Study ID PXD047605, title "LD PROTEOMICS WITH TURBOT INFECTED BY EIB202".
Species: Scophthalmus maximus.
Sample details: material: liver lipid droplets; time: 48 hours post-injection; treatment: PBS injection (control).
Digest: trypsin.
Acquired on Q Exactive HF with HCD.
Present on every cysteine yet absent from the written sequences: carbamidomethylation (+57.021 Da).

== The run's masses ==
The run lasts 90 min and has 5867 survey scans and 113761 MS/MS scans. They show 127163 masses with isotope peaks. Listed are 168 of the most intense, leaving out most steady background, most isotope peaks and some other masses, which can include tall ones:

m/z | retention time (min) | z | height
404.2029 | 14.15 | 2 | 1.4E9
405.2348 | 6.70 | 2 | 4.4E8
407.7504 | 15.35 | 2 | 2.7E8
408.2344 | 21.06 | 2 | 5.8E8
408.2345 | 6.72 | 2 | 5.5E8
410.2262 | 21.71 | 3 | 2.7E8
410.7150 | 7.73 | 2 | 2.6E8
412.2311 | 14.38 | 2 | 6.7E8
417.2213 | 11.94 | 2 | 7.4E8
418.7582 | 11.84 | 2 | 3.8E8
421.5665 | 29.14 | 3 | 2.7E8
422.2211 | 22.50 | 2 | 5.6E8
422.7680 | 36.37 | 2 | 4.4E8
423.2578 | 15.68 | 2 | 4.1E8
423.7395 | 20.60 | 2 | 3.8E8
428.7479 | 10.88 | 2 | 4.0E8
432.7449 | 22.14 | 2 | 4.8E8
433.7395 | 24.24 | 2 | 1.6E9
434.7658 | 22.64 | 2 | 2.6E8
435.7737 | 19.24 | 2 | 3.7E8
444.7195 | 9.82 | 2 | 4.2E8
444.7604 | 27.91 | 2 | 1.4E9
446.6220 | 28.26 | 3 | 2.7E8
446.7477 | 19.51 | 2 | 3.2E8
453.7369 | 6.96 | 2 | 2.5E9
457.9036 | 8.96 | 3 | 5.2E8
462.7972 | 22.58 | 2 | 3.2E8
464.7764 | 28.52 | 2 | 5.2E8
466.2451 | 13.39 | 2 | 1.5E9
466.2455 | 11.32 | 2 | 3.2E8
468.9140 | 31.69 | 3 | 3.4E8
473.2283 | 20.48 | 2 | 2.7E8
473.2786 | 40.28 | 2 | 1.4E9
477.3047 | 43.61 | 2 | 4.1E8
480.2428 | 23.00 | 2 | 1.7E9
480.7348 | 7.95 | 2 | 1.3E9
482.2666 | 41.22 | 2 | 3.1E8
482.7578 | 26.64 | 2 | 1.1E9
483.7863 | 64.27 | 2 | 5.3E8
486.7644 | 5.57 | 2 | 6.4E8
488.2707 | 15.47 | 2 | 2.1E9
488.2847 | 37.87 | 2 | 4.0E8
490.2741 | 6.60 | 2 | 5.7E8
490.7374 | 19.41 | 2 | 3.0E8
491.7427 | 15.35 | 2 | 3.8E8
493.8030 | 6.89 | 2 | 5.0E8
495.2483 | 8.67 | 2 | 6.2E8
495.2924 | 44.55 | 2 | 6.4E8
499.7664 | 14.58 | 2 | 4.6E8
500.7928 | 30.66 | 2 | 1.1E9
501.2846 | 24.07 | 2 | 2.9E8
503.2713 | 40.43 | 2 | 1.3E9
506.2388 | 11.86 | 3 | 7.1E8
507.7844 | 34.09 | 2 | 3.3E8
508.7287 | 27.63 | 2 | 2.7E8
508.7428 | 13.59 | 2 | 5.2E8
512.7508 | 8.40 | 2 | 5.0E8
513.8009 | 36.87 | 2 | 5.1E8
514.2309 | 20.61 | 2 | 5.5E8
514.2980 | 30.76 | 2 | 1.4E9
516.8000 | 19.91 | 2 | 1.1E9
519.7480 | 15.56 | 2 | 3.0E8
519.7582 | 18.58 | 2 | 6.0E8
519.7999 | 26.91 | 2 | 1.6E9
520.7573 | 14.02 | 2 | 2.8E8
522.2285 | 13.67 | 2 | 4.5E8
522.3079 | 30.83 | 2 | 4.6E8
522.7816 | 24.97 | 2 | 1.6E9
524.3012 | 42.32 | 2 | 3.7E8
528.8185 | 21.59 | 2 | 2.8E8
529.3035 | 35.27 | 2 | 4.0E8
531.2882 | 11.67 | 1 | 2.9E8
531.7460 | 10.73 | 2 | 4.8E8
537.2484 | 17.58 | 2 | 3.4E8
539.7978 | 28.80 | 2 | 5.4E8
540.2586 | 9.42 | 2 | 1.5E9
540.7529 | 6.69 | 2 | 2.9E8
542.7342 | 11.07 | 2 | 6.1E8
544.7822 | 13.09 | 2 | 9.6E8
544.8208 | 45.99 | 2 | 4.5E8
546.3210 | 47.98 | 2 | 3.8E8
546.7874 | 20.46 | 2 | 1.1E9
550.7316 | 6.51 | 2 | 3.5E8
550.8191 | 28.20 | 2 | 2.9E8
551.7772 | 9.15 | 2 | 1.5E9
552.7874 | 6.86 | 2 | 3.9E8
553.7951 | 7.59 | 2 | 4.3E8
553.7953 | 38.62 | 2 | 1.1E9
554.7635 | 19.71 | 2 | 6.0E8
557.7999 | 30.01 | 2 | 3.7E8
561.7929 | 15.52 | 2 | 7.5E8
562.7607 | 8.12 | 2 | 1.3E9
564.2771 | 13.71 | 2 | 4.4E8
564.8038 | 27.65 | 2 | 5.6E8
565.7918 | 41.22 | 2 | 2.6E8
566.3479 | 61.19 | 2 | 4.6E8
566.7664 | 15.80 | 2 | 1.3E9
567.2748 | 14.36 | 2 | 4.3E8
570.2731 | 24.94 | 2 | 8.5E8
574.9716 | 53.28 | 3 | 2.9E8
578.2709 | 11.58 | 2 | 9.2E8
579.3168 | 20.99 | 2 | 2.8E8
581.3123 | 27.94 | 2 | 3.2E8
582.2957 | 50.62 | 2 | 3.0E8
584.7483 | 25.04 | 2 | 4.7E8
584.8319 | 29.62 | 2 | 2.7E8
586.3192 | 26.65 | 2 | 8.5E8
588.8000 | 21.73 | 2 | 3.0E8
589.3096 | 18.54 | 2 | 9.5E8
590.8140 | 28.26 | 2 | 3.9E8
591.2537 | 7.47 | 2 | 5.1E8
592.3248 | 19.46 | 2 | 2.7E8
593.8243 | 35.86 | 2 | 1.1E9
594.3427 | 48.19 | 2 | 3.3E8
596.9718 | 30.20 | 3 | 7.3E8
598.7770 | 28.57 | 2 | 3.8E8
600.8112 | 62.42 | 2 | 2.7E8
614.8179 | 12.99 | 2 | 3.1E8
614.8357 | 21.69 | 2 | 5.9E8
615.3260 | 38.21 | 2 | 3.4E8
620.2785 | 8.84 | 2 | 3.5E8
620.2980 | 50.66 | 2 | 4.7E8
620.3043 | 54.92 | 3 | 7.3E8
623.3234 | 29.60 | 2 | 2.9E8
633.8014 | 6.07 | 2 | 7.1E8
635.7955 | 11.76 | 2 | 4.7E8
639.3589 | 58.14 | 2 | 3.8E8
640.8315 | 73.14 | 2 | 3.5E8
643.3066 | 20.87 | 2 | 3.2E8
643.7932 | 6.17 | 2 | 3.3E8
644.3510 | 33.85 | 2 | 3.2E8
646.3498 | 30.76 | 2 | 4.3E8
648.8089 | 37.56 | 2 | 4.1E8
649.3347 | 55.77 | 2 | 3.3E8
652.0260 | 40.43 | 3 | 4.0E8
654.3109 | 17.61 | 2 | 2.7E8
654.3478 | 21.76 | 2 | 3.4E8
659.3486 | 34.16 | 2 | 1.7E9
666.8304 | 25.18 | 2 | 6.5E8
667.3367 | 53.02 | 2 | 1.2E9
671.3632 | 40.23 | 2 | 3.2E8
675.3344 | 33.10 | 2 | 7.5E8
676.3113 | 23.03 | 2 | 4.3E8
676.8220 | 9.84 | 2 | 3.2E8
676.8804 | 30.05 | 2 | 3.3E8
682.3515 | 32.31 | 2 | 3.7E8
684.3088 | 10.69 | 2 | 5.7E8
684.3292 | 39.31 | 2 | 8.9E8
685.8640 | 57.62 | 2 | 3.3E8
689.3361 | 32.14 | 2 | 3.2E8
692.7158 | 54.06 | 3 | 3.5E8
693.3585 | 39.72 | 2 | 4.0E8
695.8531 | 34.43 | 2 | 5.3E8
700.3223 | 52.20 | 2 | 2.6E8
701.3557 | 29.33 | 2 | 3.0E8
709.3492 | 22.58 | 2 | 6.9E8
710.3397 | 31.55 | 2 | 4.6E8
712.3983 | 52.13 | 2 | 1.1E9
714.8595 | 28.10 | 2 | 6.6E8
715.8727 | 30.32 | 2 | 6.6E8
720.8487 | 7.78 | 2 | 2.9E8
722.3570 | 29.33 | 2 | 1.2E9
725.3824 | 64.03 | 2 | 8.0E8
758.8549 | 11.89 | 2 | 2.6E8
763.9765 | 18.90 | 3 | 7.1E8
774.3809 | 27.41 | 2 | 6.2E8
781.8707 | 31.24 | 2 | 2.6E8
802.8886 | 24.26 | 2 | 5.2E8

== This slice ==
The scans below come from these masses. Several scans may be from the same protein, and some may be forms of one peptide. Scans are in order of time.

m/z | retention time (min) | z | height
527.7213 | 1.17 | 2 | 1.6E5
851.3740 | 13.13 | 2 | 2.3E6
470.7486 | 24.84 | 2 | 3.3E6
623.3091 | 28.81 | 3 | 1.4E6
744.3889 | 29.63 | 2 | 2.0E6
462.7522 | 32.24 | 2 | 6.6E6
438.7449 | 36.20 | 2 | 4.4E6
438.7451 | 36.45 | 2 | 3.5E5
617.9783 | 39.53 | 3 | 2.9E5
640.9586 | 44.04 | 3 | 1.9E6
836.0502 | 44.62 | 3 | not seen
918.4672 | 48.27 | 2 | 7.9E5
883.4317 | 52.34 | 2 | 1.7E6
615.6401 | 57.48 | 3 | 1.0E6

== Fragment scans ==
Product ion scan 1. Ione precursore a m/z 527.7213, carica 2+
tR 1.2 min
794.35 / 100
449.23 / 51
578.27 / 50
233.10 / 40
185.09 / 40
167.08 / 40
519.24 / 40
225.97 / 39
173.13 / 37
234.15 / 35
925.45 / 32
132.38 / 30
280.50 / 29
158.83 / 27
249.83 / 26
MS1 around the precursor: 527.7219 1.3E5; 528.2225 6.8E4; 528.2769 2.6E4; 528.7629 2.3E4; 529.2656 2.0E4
Peak annotations: 234.15: y2 +SK | 449.23: y4 +SQ | 578.27: y5 +E | 794.35: y7 +SE | 233.10: a2
Leading candidate: EMSEESQSK (very high, 99%)
Source protein: Pyruvate dehydrogenase E1 component subunit beta (SMAX5B_002806, A0A2U9BEB9)

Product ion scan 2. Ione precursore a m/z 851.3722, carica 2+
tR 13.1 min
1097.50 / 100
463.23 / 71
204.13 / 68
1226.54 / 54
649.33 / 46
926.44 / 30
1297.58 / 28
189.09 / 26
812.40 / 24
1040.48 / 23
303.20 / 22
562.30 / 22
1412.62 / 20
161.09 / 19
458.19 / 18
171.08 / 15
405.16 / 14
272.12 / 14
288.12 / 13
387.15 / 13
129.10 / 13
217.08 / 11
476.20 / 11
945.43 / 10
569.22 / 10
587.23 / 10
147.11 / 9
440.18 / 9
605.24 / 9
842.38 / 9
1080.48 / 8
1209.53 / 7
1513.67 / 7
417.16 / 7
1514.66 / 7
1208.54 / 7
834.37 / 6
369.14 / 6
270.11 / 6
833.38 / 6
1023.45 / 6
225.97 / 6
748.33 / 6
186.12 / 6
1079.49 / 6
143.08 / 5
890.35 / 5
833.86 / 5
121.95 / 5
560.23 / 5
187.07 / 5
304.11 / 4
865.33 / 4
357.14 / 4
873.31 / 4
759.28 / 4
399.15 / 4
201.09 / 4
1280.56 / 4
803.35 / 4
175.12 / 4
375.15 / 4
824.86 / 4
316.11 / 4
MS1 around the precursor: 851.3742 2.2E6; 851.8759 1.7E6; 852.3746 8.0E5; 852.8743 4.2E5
Peak annotations: 147.11: y1 +K | 204.13: y2 +G | 303.20: y3 +V | 463.23: y4 +C | 562.30: y5 +V | 649.33: y6 +S | 812.40: y7 +Y | 926.44: y8 +N | 1040.48: y9 +N | 1097.50: y10 +G | 1226.54: y11 +E | 1297.58: y12 +A | 1412.62: y13 +D | 1513.67: y14 +T | 189.09: b2 +TS | 405.16: b4 +TD | 476.20: b5 +A | 605.24: b6 +E | 890.35: b9 +GNN | 129.10: y1-H2O | 186.12: y2-H2O | 1023.45: y9-NH3 | 1079.49: y10-H2O | 1080.48: y10-NH3 | 1208.54: y11-H2O | 1209.53: y11-NH3 | 1280.56: y12-NH3 | 748.33: y14-H2O++ | 171.08: b2-H2O | 272.12: b3-H2O | 387.15: b4-H2O | 458.19: b5-H2O | 587.23: b6-H2O | 759.28: b8-NH3 | 873.31: b9-NH3 | 161.09: a2 | 187.07: internal DA | 201.09: internal AE | 217.08: internal TD | 270.11: internal TDA-H2O | 288.12: internal TDA | 304.11: internal STD | 316.11: internal DAE | 375.15: internal STDA | 417.16: internal TDAE
Leading candidate: TSTDAEGNNYSVCVGK (very high, 99%)
Source protein: Beta-enolase (F2P81_017933, A0A6A4S9A7)

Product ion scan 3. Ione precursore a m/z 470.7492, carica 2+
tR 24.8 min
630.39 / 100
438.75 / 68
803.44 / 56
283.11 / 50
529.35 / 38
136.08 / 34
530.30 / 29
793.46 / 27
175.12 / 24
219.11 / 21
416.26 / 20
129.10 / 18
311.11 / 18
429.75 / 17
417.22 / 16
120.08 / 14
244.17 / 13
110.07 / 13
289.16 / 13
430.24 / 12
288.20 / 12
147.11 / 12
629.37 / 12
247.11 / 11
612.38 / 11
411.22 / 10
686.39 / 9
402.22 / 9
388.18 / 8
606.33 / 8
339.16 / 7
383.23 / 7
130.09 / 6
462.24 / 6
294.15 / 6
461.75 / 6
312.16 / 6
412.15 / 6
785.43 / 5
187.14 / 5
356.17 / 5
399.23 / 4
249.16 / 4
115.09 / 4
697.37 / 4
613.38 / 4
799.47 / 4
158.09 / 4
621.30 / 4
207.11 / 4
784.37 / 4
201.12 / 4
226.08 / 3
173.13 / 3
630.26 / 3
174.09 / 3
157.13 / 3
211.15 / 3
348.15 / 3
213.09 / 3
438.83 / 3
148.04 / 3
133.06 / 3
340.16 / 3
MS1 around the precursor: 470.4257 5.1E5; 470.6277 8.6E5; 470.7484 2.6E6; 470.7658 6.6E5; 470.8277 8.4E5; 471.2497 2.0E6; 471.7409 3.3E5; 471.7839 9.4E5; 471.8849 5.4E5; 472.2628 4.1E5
Peak annotations: 175.12: y1 +R | 288.20: y2 +L | 416.26: y3 +Q | 529.35: y4 +L | 630.39: y5 +T | 793.46: y6 +Y | 311.11: b2 +M[Oxidation]Y | 412.15: b3 +T | 158.09: y1-NH3 | 399.23: y3-NH3 | 612.38: y5-H2O | 247.11: b2-CH4SO | 348.15: b3-CH4SO | 283.11: a2 | 438.75: parent-CH4SO++ | 461.75: parent-H2O++ | 136.08: Y immonium
Leading candidate: M[Oxidation]YTLQLR (very high, 99%)
Source protein: Beta-enolase (F2P81_017933, A0A6A4S9A7)

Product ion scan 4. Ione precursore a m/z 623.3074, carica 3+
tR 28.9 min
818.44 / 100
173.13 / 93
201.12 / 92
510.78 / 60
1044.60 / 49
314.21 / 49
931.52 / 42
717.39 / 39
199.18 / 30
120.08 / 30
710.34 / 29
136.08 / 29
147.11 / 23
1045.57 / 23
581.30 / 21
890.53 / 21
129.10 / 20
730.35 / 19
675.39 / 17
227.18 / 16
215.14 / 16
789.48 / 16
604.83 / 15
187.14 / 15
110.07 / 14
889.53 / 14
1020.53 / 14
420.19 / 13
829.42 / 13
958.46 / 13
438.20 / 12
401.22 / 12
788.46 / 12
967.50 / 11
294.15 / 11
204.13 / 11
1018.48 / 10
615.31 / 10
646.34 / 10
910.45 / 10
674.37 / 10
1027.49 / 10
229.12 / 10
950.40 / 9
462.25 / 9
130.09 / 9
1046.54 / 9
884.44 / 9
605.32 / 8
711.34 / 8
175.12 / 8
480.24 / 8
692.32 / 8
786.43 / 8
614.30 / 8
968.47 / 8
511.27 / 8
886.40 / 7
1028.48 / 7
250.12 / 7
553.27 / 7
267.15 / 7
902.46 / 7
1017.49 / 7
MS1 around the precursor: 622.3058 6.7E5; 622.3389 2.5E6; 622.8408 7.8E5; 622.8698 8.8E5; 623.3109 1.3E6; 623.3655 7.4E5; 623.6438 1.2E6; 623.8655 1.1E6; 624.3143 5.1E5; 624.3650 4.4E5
Peak annotations: 147.11: y1 +K | 294.15: y2 +M[Oxidation] | 480.24: y4 +SV | 581.30: y5 +T | 710.34: y6 +E | 910.45: y8 +SI | 215.14: b2 +TI | 730.35: b6 | 829.42: b7 +V | 958.46: b8 +E | 129.10: y1-H2O | 130.09: y1-NH3 | 462.25: y4-H2O | 646.34: y6-CH4SO | 692.32: y6-H2O | 1027.49: b9-H2O | 1028.48: b9-NH3 | 187.14: a2
Leading candidate: TIRPM[Oxidation]DVESIETSVM[Oxidation]K (very high, 99%)
Source protein: Pyruvate dehydrogenase E1 component subunit beta (SMAX5B_002806, A0A2U9BEB9)
Likely also present: TVLITGANTGIGK, charge 2, m/z 622.87; its peaks: 201.12: b2 | 204.13: y2 | 314.21: b3 | 717.39: y8 | 818.44: y9 | 931.52: y10 | 1044.60: y11

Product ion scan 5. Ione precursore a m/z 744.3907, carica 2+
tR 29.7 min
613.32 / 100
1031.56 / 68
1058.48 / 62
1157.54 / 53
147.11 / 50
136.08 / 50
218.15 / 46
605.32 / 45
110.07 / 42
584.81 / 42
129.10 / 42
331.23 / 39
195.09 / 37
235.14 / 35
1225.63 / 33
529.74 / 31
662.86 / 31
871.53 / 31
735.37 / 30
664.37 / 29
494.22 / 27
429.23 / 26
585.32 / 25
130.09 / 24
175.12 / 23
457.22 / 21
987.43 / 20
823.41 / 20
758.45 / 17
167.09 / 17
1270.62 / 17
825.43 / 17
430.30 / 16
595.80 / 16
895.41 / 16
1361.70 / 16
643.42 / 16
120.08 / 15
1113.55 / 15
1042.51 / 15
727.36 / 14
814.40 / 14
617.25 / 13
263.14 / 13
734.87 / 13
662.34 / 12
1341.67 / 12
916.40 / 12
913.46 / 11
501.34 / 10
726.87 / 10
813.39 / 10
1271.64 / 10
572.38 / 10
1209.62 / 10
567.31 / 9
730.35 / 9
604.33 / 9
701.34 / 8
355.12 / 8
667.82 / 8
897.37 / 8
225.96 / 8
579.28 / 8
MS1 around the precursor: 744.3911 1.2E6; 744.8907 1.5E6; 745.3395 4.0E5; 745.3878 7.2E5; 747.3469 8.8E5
Peak annotations: 147.11: y1 +K | 218.15: y2 +A | 331.23: y3 +L | 430.30: y4 +V | 501.34: y5 +A | 572.38: y6 +A | 643.42: y7 +A | 758.45: y8 +D | 871.53: y9 +L | 1031.56: y10 +C | 584.81: y11++ +H | 1225.63: y12 +G | 613.32: y12++ | 662.86: y13++ +V | 263.14: b2 +YV | 457.22: b4 +GH | 617.25: b5 +C | 916.40: b8 +LDA | 987.43: b9 +A | 494.22: b9++ | 1058.48: b10 +A | 529.74: b10++ | 1157.54: b11 +V | 579.28: b11++ | 1270.62: b12 +L | 1341.67: b13 +A | 129.10: y1-H2O | 130.09: y1-NH3 | 604.33: y12-H2O++ | 662.34: b13-H2O++ | 235.14: a2 | 429.23: a4 | 167.09: internal GH-CO | 195.09: internal GH | 355.12: internal GHC | 110.07: H immonium | 136.08: Y immonium
Leading candidate: YVGHCLDAAAVLAK (very high, 99%)
Source protein: Pyruvate dehydrogenase E1 component subunit beta (SMAX5B_002806, A0A2U9BEB9)

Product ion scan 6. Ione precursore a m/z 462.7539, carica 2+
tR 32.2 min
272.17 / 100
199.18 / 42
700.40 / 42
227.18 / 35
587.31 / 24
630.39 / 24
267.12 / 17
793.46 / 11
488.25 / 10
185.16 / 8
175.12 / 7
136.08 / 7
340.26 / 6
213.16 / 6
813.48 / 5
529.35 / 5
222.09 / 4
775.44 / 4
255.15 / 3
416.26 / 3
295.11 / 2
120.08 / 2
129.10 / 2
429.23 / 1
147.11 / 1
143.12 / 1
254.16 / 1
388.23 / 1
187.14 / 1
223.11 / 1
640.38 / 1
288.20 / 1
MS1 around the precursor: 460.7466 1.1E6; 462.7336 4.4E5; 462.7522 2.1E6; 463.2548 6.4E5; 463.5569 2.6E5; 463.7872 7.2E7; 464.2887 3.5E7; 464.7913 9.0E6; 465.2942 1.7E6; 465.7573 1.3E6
Compared with scan 3, this peptide measures about 15.99 Da lighter. Recurring here: that scan's y1, y2, y3, y4, y5 and y6. Moved by the same mass: scan 3's b2 to 295.11.
Peak annotations: 175.12: y1 +R | 288.20: y2 +L | 416.26: y3 +Q | 529.35: y4 +L | 630.39: y5 +T | 793.46: y6 +Y | 295.11: b2 +MY | 775.44: y6-H2O | 388.23: y6-H2O++ | 267.12: a2 | 136.08: Y immonium
Leading candidate: MYTLQLR (very high, 99%)
Source protein: Beta-enolase (F2P81_017933, A0A6A4S9A7)

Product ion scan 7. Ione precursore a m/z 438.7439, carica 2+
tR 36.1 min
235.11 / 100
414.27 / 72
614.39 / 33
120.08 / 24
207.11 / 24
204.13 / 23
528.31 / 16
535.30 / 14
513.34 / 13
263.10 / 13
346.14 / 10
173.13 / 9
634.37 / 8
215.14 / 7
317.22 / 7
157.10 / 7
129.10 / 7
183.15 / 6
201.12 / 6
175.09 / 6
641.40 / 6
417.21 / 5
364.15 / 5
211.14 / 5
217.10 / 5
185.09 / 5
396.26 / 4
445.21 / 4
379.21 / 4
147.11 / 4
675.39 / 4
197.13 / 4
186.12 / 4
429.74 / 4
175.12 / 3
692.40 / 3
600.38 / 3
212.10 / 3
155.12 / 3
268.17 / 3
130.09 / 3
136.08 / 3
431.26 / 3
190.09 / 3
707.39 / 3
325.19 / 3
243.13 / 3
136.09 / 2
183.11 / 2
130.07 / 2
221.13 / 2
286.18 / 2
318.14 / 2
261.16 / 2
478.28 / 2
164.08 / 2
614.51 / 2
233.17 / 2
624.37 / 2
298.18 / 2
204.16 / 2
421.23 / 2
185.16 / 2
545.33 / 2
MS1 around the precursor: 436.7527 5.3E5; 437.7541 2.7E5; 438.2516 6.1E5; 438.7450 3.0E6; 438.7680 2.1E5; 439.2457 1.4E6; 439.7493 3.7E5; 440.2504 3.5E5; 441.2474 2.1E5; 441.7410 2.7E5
Peak annotations: 147.11: y1 +K | 204.13: y2 +G | 317.22: y3 +I | 414.27: y4 +P | 513.34: y5 +V | 614.39: y6 +T | 263.10: b2 +DF | 364.15: b3 +T | 129.10: y1-H2O | 130.09: y1-NH3 | 186.12: y2-H2O | 396.26: y4-H2O | 346.14: b3-H2O | 445.21: b4-H2O | 235.11: a2 | 429.74: parent-H2O++ | 173.13: internal TV-CO | 183.11: internal TV-H2O | 183.15: internal PI-CO | 197.13: internal VP | 201.12: internal TV | 211.14: internal PI | 268.17: internal PIG | 298.18: internal TVP | 120.08: F immonium
Leading candidate: DFTVPIGK (very high, 99%)
Source protein: Pyruvate dehydrogenase E1 component subunit beta (SMAX5B_002806, A0A2U9BEB9)
Likely also present: ELVGVFGR, charge 2, m/z 438.75; its peaks: 175.12: y1 | 243.13: b2 | 379.21: y3 | 478.28: y4 | 535.30: y5 | 634.37: y6

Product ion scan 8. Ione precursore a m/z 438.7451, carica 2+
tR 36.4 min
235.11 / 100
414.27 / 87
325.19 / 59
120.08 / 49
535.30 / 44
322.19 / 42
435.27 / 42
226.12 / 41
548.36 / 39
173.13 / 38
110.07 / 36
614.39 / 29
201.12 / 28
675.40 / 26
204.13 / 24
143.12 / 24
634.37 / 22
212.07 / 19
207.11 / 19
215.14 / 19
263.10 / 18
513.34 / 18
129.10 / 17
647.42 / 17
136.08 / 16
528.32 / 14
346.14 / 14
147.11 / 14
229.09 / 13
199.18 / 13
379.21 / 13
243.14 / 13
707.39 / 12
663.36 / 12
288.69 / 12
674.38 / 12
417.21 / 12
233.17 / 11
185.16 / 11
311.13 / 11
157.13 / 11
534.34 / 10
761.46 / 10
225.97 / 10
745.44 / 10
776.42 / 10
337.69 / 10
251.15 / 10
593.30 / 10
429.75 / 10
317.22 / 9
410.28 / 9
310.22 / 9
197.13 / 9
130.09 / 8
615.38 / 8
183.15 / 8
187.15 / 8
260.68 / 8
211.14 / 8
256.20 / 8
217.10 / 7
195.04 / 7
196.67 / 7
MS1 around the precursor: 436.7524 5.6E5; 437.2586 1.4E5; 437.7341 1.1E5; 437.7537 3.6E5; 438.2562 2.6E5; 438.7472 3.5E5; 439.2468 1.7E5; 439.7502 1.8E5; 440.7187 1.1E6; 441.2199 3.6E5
The same precursor as scan 7 and at about the same time. The peaks in common include scan 7's b2, y1, y2, y3, y4, y5 and y6.
Peak annotations: 147.11: y1 +K | 204.13: y2 +G | 317.22: y3 +I | 414.27: y4 +P | 513.34: y5 +V | 614.39: y6 +T | 761.46: y7 +F | 263.10: b2 +DF | 129.10: y1-H2O | 130.09: y1-NH3 | 346.14: b3-H2O | 235.11: a2 | 429.75: parent-H2O++ | 120.08: F immonium
Leading candidate: DFTVPIGK (very high, 99%)
Source protein: Pyruvate dehydrogenase E1 component subunit beta (SMAX5B_002806, A0A2U9BEB9)

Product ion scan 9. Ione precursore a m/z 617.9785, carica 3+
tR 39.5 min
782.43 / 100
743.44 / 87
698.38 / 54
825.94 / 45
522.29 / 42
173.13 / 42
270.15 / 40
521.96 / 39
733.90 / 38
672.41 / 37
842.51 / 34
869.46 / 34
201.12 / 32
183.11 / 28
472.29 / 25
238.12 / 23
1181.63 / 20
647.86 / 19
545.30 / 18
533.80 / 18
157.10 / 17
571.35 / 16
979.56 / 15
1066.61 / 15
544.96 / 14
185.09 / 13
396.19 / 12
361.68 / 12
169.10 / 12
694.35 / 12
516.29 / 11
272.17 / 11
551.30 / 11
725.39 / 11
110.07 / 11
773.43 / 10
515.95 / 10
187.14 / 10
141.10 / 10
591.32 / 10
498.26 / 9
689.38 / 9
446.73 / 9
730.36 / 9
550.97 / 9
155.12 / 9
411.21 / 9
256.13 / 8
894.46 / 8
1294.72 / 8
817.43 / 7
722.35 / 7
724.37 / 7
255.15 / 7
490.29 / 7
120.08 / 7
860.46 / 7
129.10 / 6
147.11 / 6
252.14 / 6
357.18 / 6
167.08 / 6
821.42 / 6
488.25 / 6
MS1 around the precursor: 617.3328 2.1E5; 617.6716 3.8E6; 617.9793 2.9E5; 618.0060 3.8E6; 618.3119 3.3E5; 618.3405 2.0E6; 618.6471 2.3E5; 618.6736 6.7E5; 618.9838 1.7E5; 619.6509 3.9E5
Against scan 4, this peptide measures about 15.99 Da lighter. Shared peaks include that scan's b6 and y1. Moved by the same mass: that scan's y6 to 694.35, y8 to 894.46.
Peak annotations: 147.11: y1 +K | 694.35: y6 | 894.46: y8 +SI | 730.36: b6 | 129.10: y1-H2O | 187.14: a2
Leading candidate: TIRPM[Oxidation]DVESIETSVMK (high, 90%)
Source protein: Pyruvate dehydrogenase E1 component subunit beta (SMAX5B_002806, A0A2U9BEB9)

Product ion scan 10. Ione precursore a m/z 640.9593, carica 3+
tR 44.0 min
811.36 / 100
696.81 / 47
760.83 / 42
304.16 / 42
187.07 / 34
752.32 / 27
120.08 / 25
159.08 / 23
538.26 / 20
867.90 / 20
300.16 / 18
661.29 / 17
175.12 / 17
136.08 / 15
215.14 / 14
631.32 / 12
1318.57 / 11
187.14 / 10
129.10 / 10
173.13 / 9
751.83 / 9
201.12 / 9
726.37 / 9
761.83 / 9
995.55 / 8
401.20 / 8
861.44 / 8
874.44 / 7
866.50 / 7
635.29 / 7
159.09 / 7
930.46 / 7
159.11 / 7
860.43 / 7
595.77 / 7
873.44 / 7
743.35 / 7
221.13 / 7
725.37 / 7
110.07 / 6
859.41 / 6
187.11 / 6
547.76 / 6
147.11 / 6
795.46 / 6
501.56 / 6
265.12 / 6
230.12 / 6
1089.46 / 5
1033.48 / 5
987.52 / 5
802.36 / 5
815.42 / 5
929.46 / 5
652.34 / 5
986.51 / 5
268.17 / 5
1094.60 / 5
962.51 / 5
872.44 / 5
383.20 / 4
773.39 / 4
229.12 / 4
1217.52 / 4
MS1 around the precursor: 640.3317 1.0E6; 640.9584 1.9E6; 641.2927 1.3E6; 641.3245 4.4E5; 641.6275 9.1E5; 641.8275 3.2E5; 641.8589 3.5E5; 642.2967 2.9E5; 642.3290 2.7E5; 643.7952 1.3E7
Peak annotations: 175.12: y1 +R | 304.16: y2 +E | 538.26: y8++ | 595.77: y9++ +D | 661.29: y10++ +M | 696.81: y11++ +A | 760.83: y12++ +Q | 811.36: y13++ +T | 867.90: y14++ +L | 187.07: b2 +DA | 300.16: b3 +L | 401.20: b4 +T | 752.32: y12-NH3++ | 802.36: y13-H2O++ | 383.20: b4-H2O | 159.08: a2 | 187.14: internal LT-CO | 215.14: internal LT
Leading candidate: DALTQAMDEELERDER (very high, 99%)
Source protein: Pyruvate dehydrogenase E1 component subunit beta (SMAX5B_002806, A0A2U9BEB9)

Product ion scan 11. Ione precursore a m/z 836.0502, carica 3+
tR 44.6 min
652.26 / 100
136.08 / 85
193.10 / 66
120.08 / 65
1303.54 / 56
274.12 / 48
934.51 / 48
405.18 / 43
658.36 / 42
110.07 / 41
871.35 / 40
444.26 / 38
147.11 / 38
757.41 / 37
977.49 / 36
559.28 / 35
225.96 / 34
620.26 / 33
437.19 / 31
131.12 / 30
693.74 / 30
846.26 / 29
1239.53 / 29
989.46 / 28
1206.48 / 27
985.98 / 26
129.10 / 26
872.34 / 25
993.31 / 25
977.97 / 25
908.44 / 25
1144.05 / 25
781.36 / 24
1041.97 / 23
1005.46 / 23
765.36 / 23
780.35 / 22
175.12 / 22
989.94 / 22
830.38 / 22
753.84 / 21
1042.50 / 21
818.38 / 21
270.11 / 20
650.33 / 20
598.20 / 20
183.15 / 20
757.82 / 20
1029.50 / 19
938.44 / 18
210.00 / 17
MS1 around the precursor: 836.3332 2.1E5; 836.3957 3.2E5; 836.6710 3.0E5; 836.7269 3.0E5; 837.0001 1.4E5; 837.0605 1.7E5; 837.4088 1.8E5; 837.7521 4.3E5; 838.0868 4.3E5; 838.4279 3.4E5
Peak annotations: nothing assigned
Leading candidate: unidentified

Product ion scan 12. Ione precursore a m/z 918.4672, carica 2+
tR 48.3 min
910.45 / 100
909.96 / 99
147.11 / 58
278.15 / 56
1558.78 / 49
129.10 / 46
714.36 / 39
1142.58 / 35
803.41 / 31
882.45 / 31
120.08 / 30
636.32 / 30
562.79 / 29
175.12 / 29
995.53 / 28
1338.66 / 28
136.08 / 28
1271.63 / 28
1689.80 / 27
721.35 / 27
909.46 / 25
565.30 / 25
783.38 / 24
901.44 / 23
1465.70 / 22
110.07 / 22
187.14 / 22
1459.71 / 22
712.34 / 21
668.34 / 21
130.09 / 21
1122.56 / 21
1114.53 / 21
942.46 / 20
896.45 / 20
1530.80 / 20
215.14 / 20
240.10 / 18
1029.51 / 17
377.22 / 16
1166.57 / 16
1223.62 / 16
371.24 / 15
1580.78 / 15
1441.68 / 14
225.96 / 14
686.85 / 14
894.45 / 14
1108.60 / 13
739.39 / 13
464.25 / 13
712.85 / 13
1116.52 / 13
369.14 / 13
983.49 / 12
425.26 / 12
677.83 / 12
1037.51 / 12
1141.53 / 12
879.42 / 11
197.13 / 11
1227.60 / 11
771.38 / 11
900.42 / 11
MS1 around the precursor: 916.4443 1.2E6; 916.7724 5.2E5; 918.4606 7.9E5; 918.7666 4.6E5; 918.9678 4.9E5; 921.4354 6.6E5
Compared with scan 9, this peptide measures about 15.99 Da lighter. Recurring here: scan 9's y1 and y8. Moved by the same mass: that scan's b6 to 714.36.
Peak annotations: 147.11: y1 +K | 278.15: y2 +M | 377.22: y3 +V | 464.25: y4 +S | 565.30: y5 +T | 894.45: y8 +SIE | 1122.56: y10 +VE | 1465.70: y13 +PMD | 215.14: b2 +TI | 371.24: b3 +R | 714.36: b6 +PMD | 942.46: b8 +VE | 1029.51: b9 +S | 1142.58: b10 +I | 1271.63: b11 +E | 636.32: b11++ | 686.85: b12++ +T | 1459.71: b13 +S | 1558.78: b14 +V | 1689.80: b15 +M | 129.10: y1-H2O | 130.09: y1-NH3 | 197.13: b2-H2O | 562.79: b10-H2O++ | 677.83: b12-H2O++ | 1441.68: b13-H2O | 721.35: b13-H2O++ | 771.38: b14-NH3++ | 187.14: a2 | 909.46: parent-H2O++ | 909.96: parent-NH3++
Leading candidate: TIRPMDVESIETSVMK (very high, 99%)
Source protein: Pyruvate dehydrogenase E1 component subunit beta (SMAX5B_002806, A0A2U9BEB9)

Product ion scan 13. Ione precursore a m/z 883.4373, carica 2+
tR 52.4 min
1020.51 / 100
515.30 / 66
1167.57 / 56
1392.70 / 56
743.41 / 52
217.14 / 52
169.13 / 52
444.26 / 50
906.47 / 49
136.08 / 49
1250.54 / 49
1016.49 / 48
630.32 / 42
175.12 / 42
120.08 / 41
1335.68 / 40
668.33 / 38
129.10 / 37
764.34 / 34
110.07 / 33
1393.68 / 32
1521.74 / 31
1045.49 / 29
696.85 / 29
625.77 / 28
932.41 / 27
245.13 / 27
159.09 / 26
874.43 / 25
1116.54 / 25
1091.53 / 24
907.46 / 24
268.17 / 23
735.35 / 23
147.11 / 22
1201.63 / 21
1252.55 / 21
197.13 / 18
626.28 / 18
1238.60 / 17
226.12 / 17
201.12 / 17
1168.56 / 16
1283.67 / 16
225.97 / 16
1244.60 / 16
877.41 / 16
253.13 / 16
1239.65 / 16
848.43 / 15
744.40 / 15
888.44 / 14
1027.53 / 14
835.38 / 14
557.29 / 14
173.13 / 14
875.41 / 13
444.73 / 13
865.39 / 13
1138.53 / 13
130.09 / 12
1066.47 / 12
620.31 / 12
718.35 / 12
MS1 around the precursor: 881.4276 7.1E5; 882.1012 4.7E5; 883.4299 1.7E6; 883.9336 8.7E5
Peak annotations: 175.12: y1 +R | 444.26: y4 +PAT | 515.30: y5 +A | 630.32: y6 +D | 743.41: y7 +L | 906.47: y8 +Y | 1020.51: y9 +N | 1167.57: y10 +F | 1238.60: y11 +A | 1335.68: y12 +P | 668.33: y12++ | 1392.70: y13 +G | 696.85: y13++ | 1521.74: y14 +E | 245.13: b2 +IM | 888.44: y8-H2O | 444.73: y8-H2O++ | 217.14: a2 | 874.43: parent-H2O++ | 226.12: internal GPA | 120.08: F immonium | 136.08: Y immonium
Leading candidate: IMEGPAFNYLDAPATR (very high, 99%)
Source protein: Pyruvate dehydrogenase E1 component subunit beta (SMAX5B_002806, A0A2U9BEB9)

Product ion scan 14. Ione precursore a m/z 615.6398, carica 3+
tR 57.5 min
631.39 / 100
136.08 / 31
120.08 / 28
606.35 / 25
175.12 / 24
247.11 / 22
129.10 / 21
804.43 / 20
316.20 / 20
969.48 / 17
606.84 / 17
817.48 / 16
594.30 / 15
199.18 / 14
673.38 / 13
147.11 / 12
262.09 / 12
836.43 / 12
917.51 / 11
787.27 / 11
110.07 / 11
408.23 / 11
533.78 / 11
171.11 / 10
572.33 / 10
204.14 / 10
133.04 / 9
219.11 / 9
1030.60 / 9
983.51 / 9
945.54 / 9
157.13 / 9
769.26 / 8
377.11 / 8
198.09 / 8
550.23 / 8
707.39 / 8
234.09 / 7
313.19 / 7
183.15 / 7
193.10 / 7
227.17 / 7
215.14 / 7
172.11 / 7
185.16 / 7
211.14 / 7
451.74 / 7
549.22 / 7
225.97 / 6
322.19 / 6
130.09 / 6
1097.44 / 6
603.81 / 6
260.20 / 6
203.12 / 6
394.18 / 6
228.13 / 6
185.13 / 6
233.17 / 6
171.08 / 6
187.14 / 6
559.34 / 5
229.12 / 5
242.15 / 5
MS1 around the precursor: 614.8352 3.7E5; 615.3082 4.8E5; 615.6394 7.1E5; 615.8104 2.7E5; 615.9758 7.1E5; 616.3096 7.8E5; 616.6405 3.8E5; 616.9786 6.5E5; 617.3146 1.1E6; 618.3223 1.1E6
Peak annotations: 175.12: y1 +R | 322.19: y2 +F | 631.39: y5 +PIV | 316.20: y5++ | 262.09: b2 +TC | 787.27: b7 | 769.26: b7-H2O | 1097.44: b10-H2O | 234.09: a2 | 594.30: parent-CH4SO+++ | 242.15: internal AGL | 120.08: F immonium | 133.04: C(cam) immonium | 136.08: Y immonium
Leading candidate: TCYM[Oxidation]SAGLQSVPIVFR (high, 90%)
Source protein: Pyruvate dehydrogenase E1 component subunit beta (SMAX5B_002806, A0A2U9BEB9)

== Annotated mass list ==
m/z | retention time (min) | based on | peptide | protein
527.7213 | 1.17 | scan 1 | EMSEESQSK | Pyruvate dehydrogenase E1 component subunit beta (A0A2U9BEB9)
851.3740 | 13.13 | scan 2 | TSTDAEGNNYSVCVGK | Beta-enolase (A0A6A4S9A7)
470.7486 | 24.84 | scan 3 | M[Oxidation]YTLQLR | Beta-enolase (A0A6A4S9A7)
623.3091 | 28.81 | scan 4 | TIRPM[Oxidation]DVESIETSVM[Oxidation]K | Pyruvate dehydrogenase E1 component subunit beta (A0A2U9BEB9)
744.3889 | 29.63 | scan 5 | YVGHCLDAAAVLAK | Pyruvate dehydrogenase E1 component subunit beta (A0A2U9BEB9)
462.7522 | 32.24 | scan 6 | MYTLQLR | Beta-enolase (A0A6A4S9A7)
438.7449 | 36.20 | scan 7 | DFTVPIGK | Pyruvate dehydrogenase E1 component subunit beta (A0A2U9BEB9)
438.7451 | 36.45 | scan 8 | DFTVPIGK | Pyruvate dehydrogenase E1 component subunit beta (A0A2U9BEB9)
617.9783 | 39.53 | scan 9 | TIRPM[Oxidation]DVESIETSVMK | Pyruvate dehydrogenase E1 component subunit beta (A0A2U9BEB9)
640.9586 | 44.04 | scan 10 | DALTQAMDEELERDER | Pyruvate dehydrogenase E1 component subunit beta (A0A2U9BEB9)
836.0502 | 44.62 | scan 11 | no label | -
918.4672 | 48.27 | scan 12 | TIRPMDVESIETSVMK | Pyruvate dehydrogenase E1 component subunit beta (A0A2U9BEB9)
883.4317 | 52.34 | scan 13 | IMEGPAFNYLDAPATR | Pyruvate dehydrogenase E1 component subunit beta (A0A2U9BEB9)
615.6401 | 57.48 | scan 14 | TCYM[Oxidation]SAGLQSVPIVFR | Pyruvate dehydrogenase E1 component subunit beta (A0A2U9BEB9)

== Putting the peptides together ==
- Scans 1, 4, 5, 7, 8, 9, 10, 12, 13 and 14: 7 peptides of Pyruvate dehydrogenase E1 component subunit beta (SMAX5B_002806, A0A2U9BEB9). These scans cover residues 38-53, 131-146, 212-228, 246-259, 271-286 and 310-325 of its 360 residues.
- Scans 2, 3 and 6: 2 peptides of Beta-enolase (F2P81_017933, A0A6A4S9A7). These scans cover residues 188-210 of its 633 residues.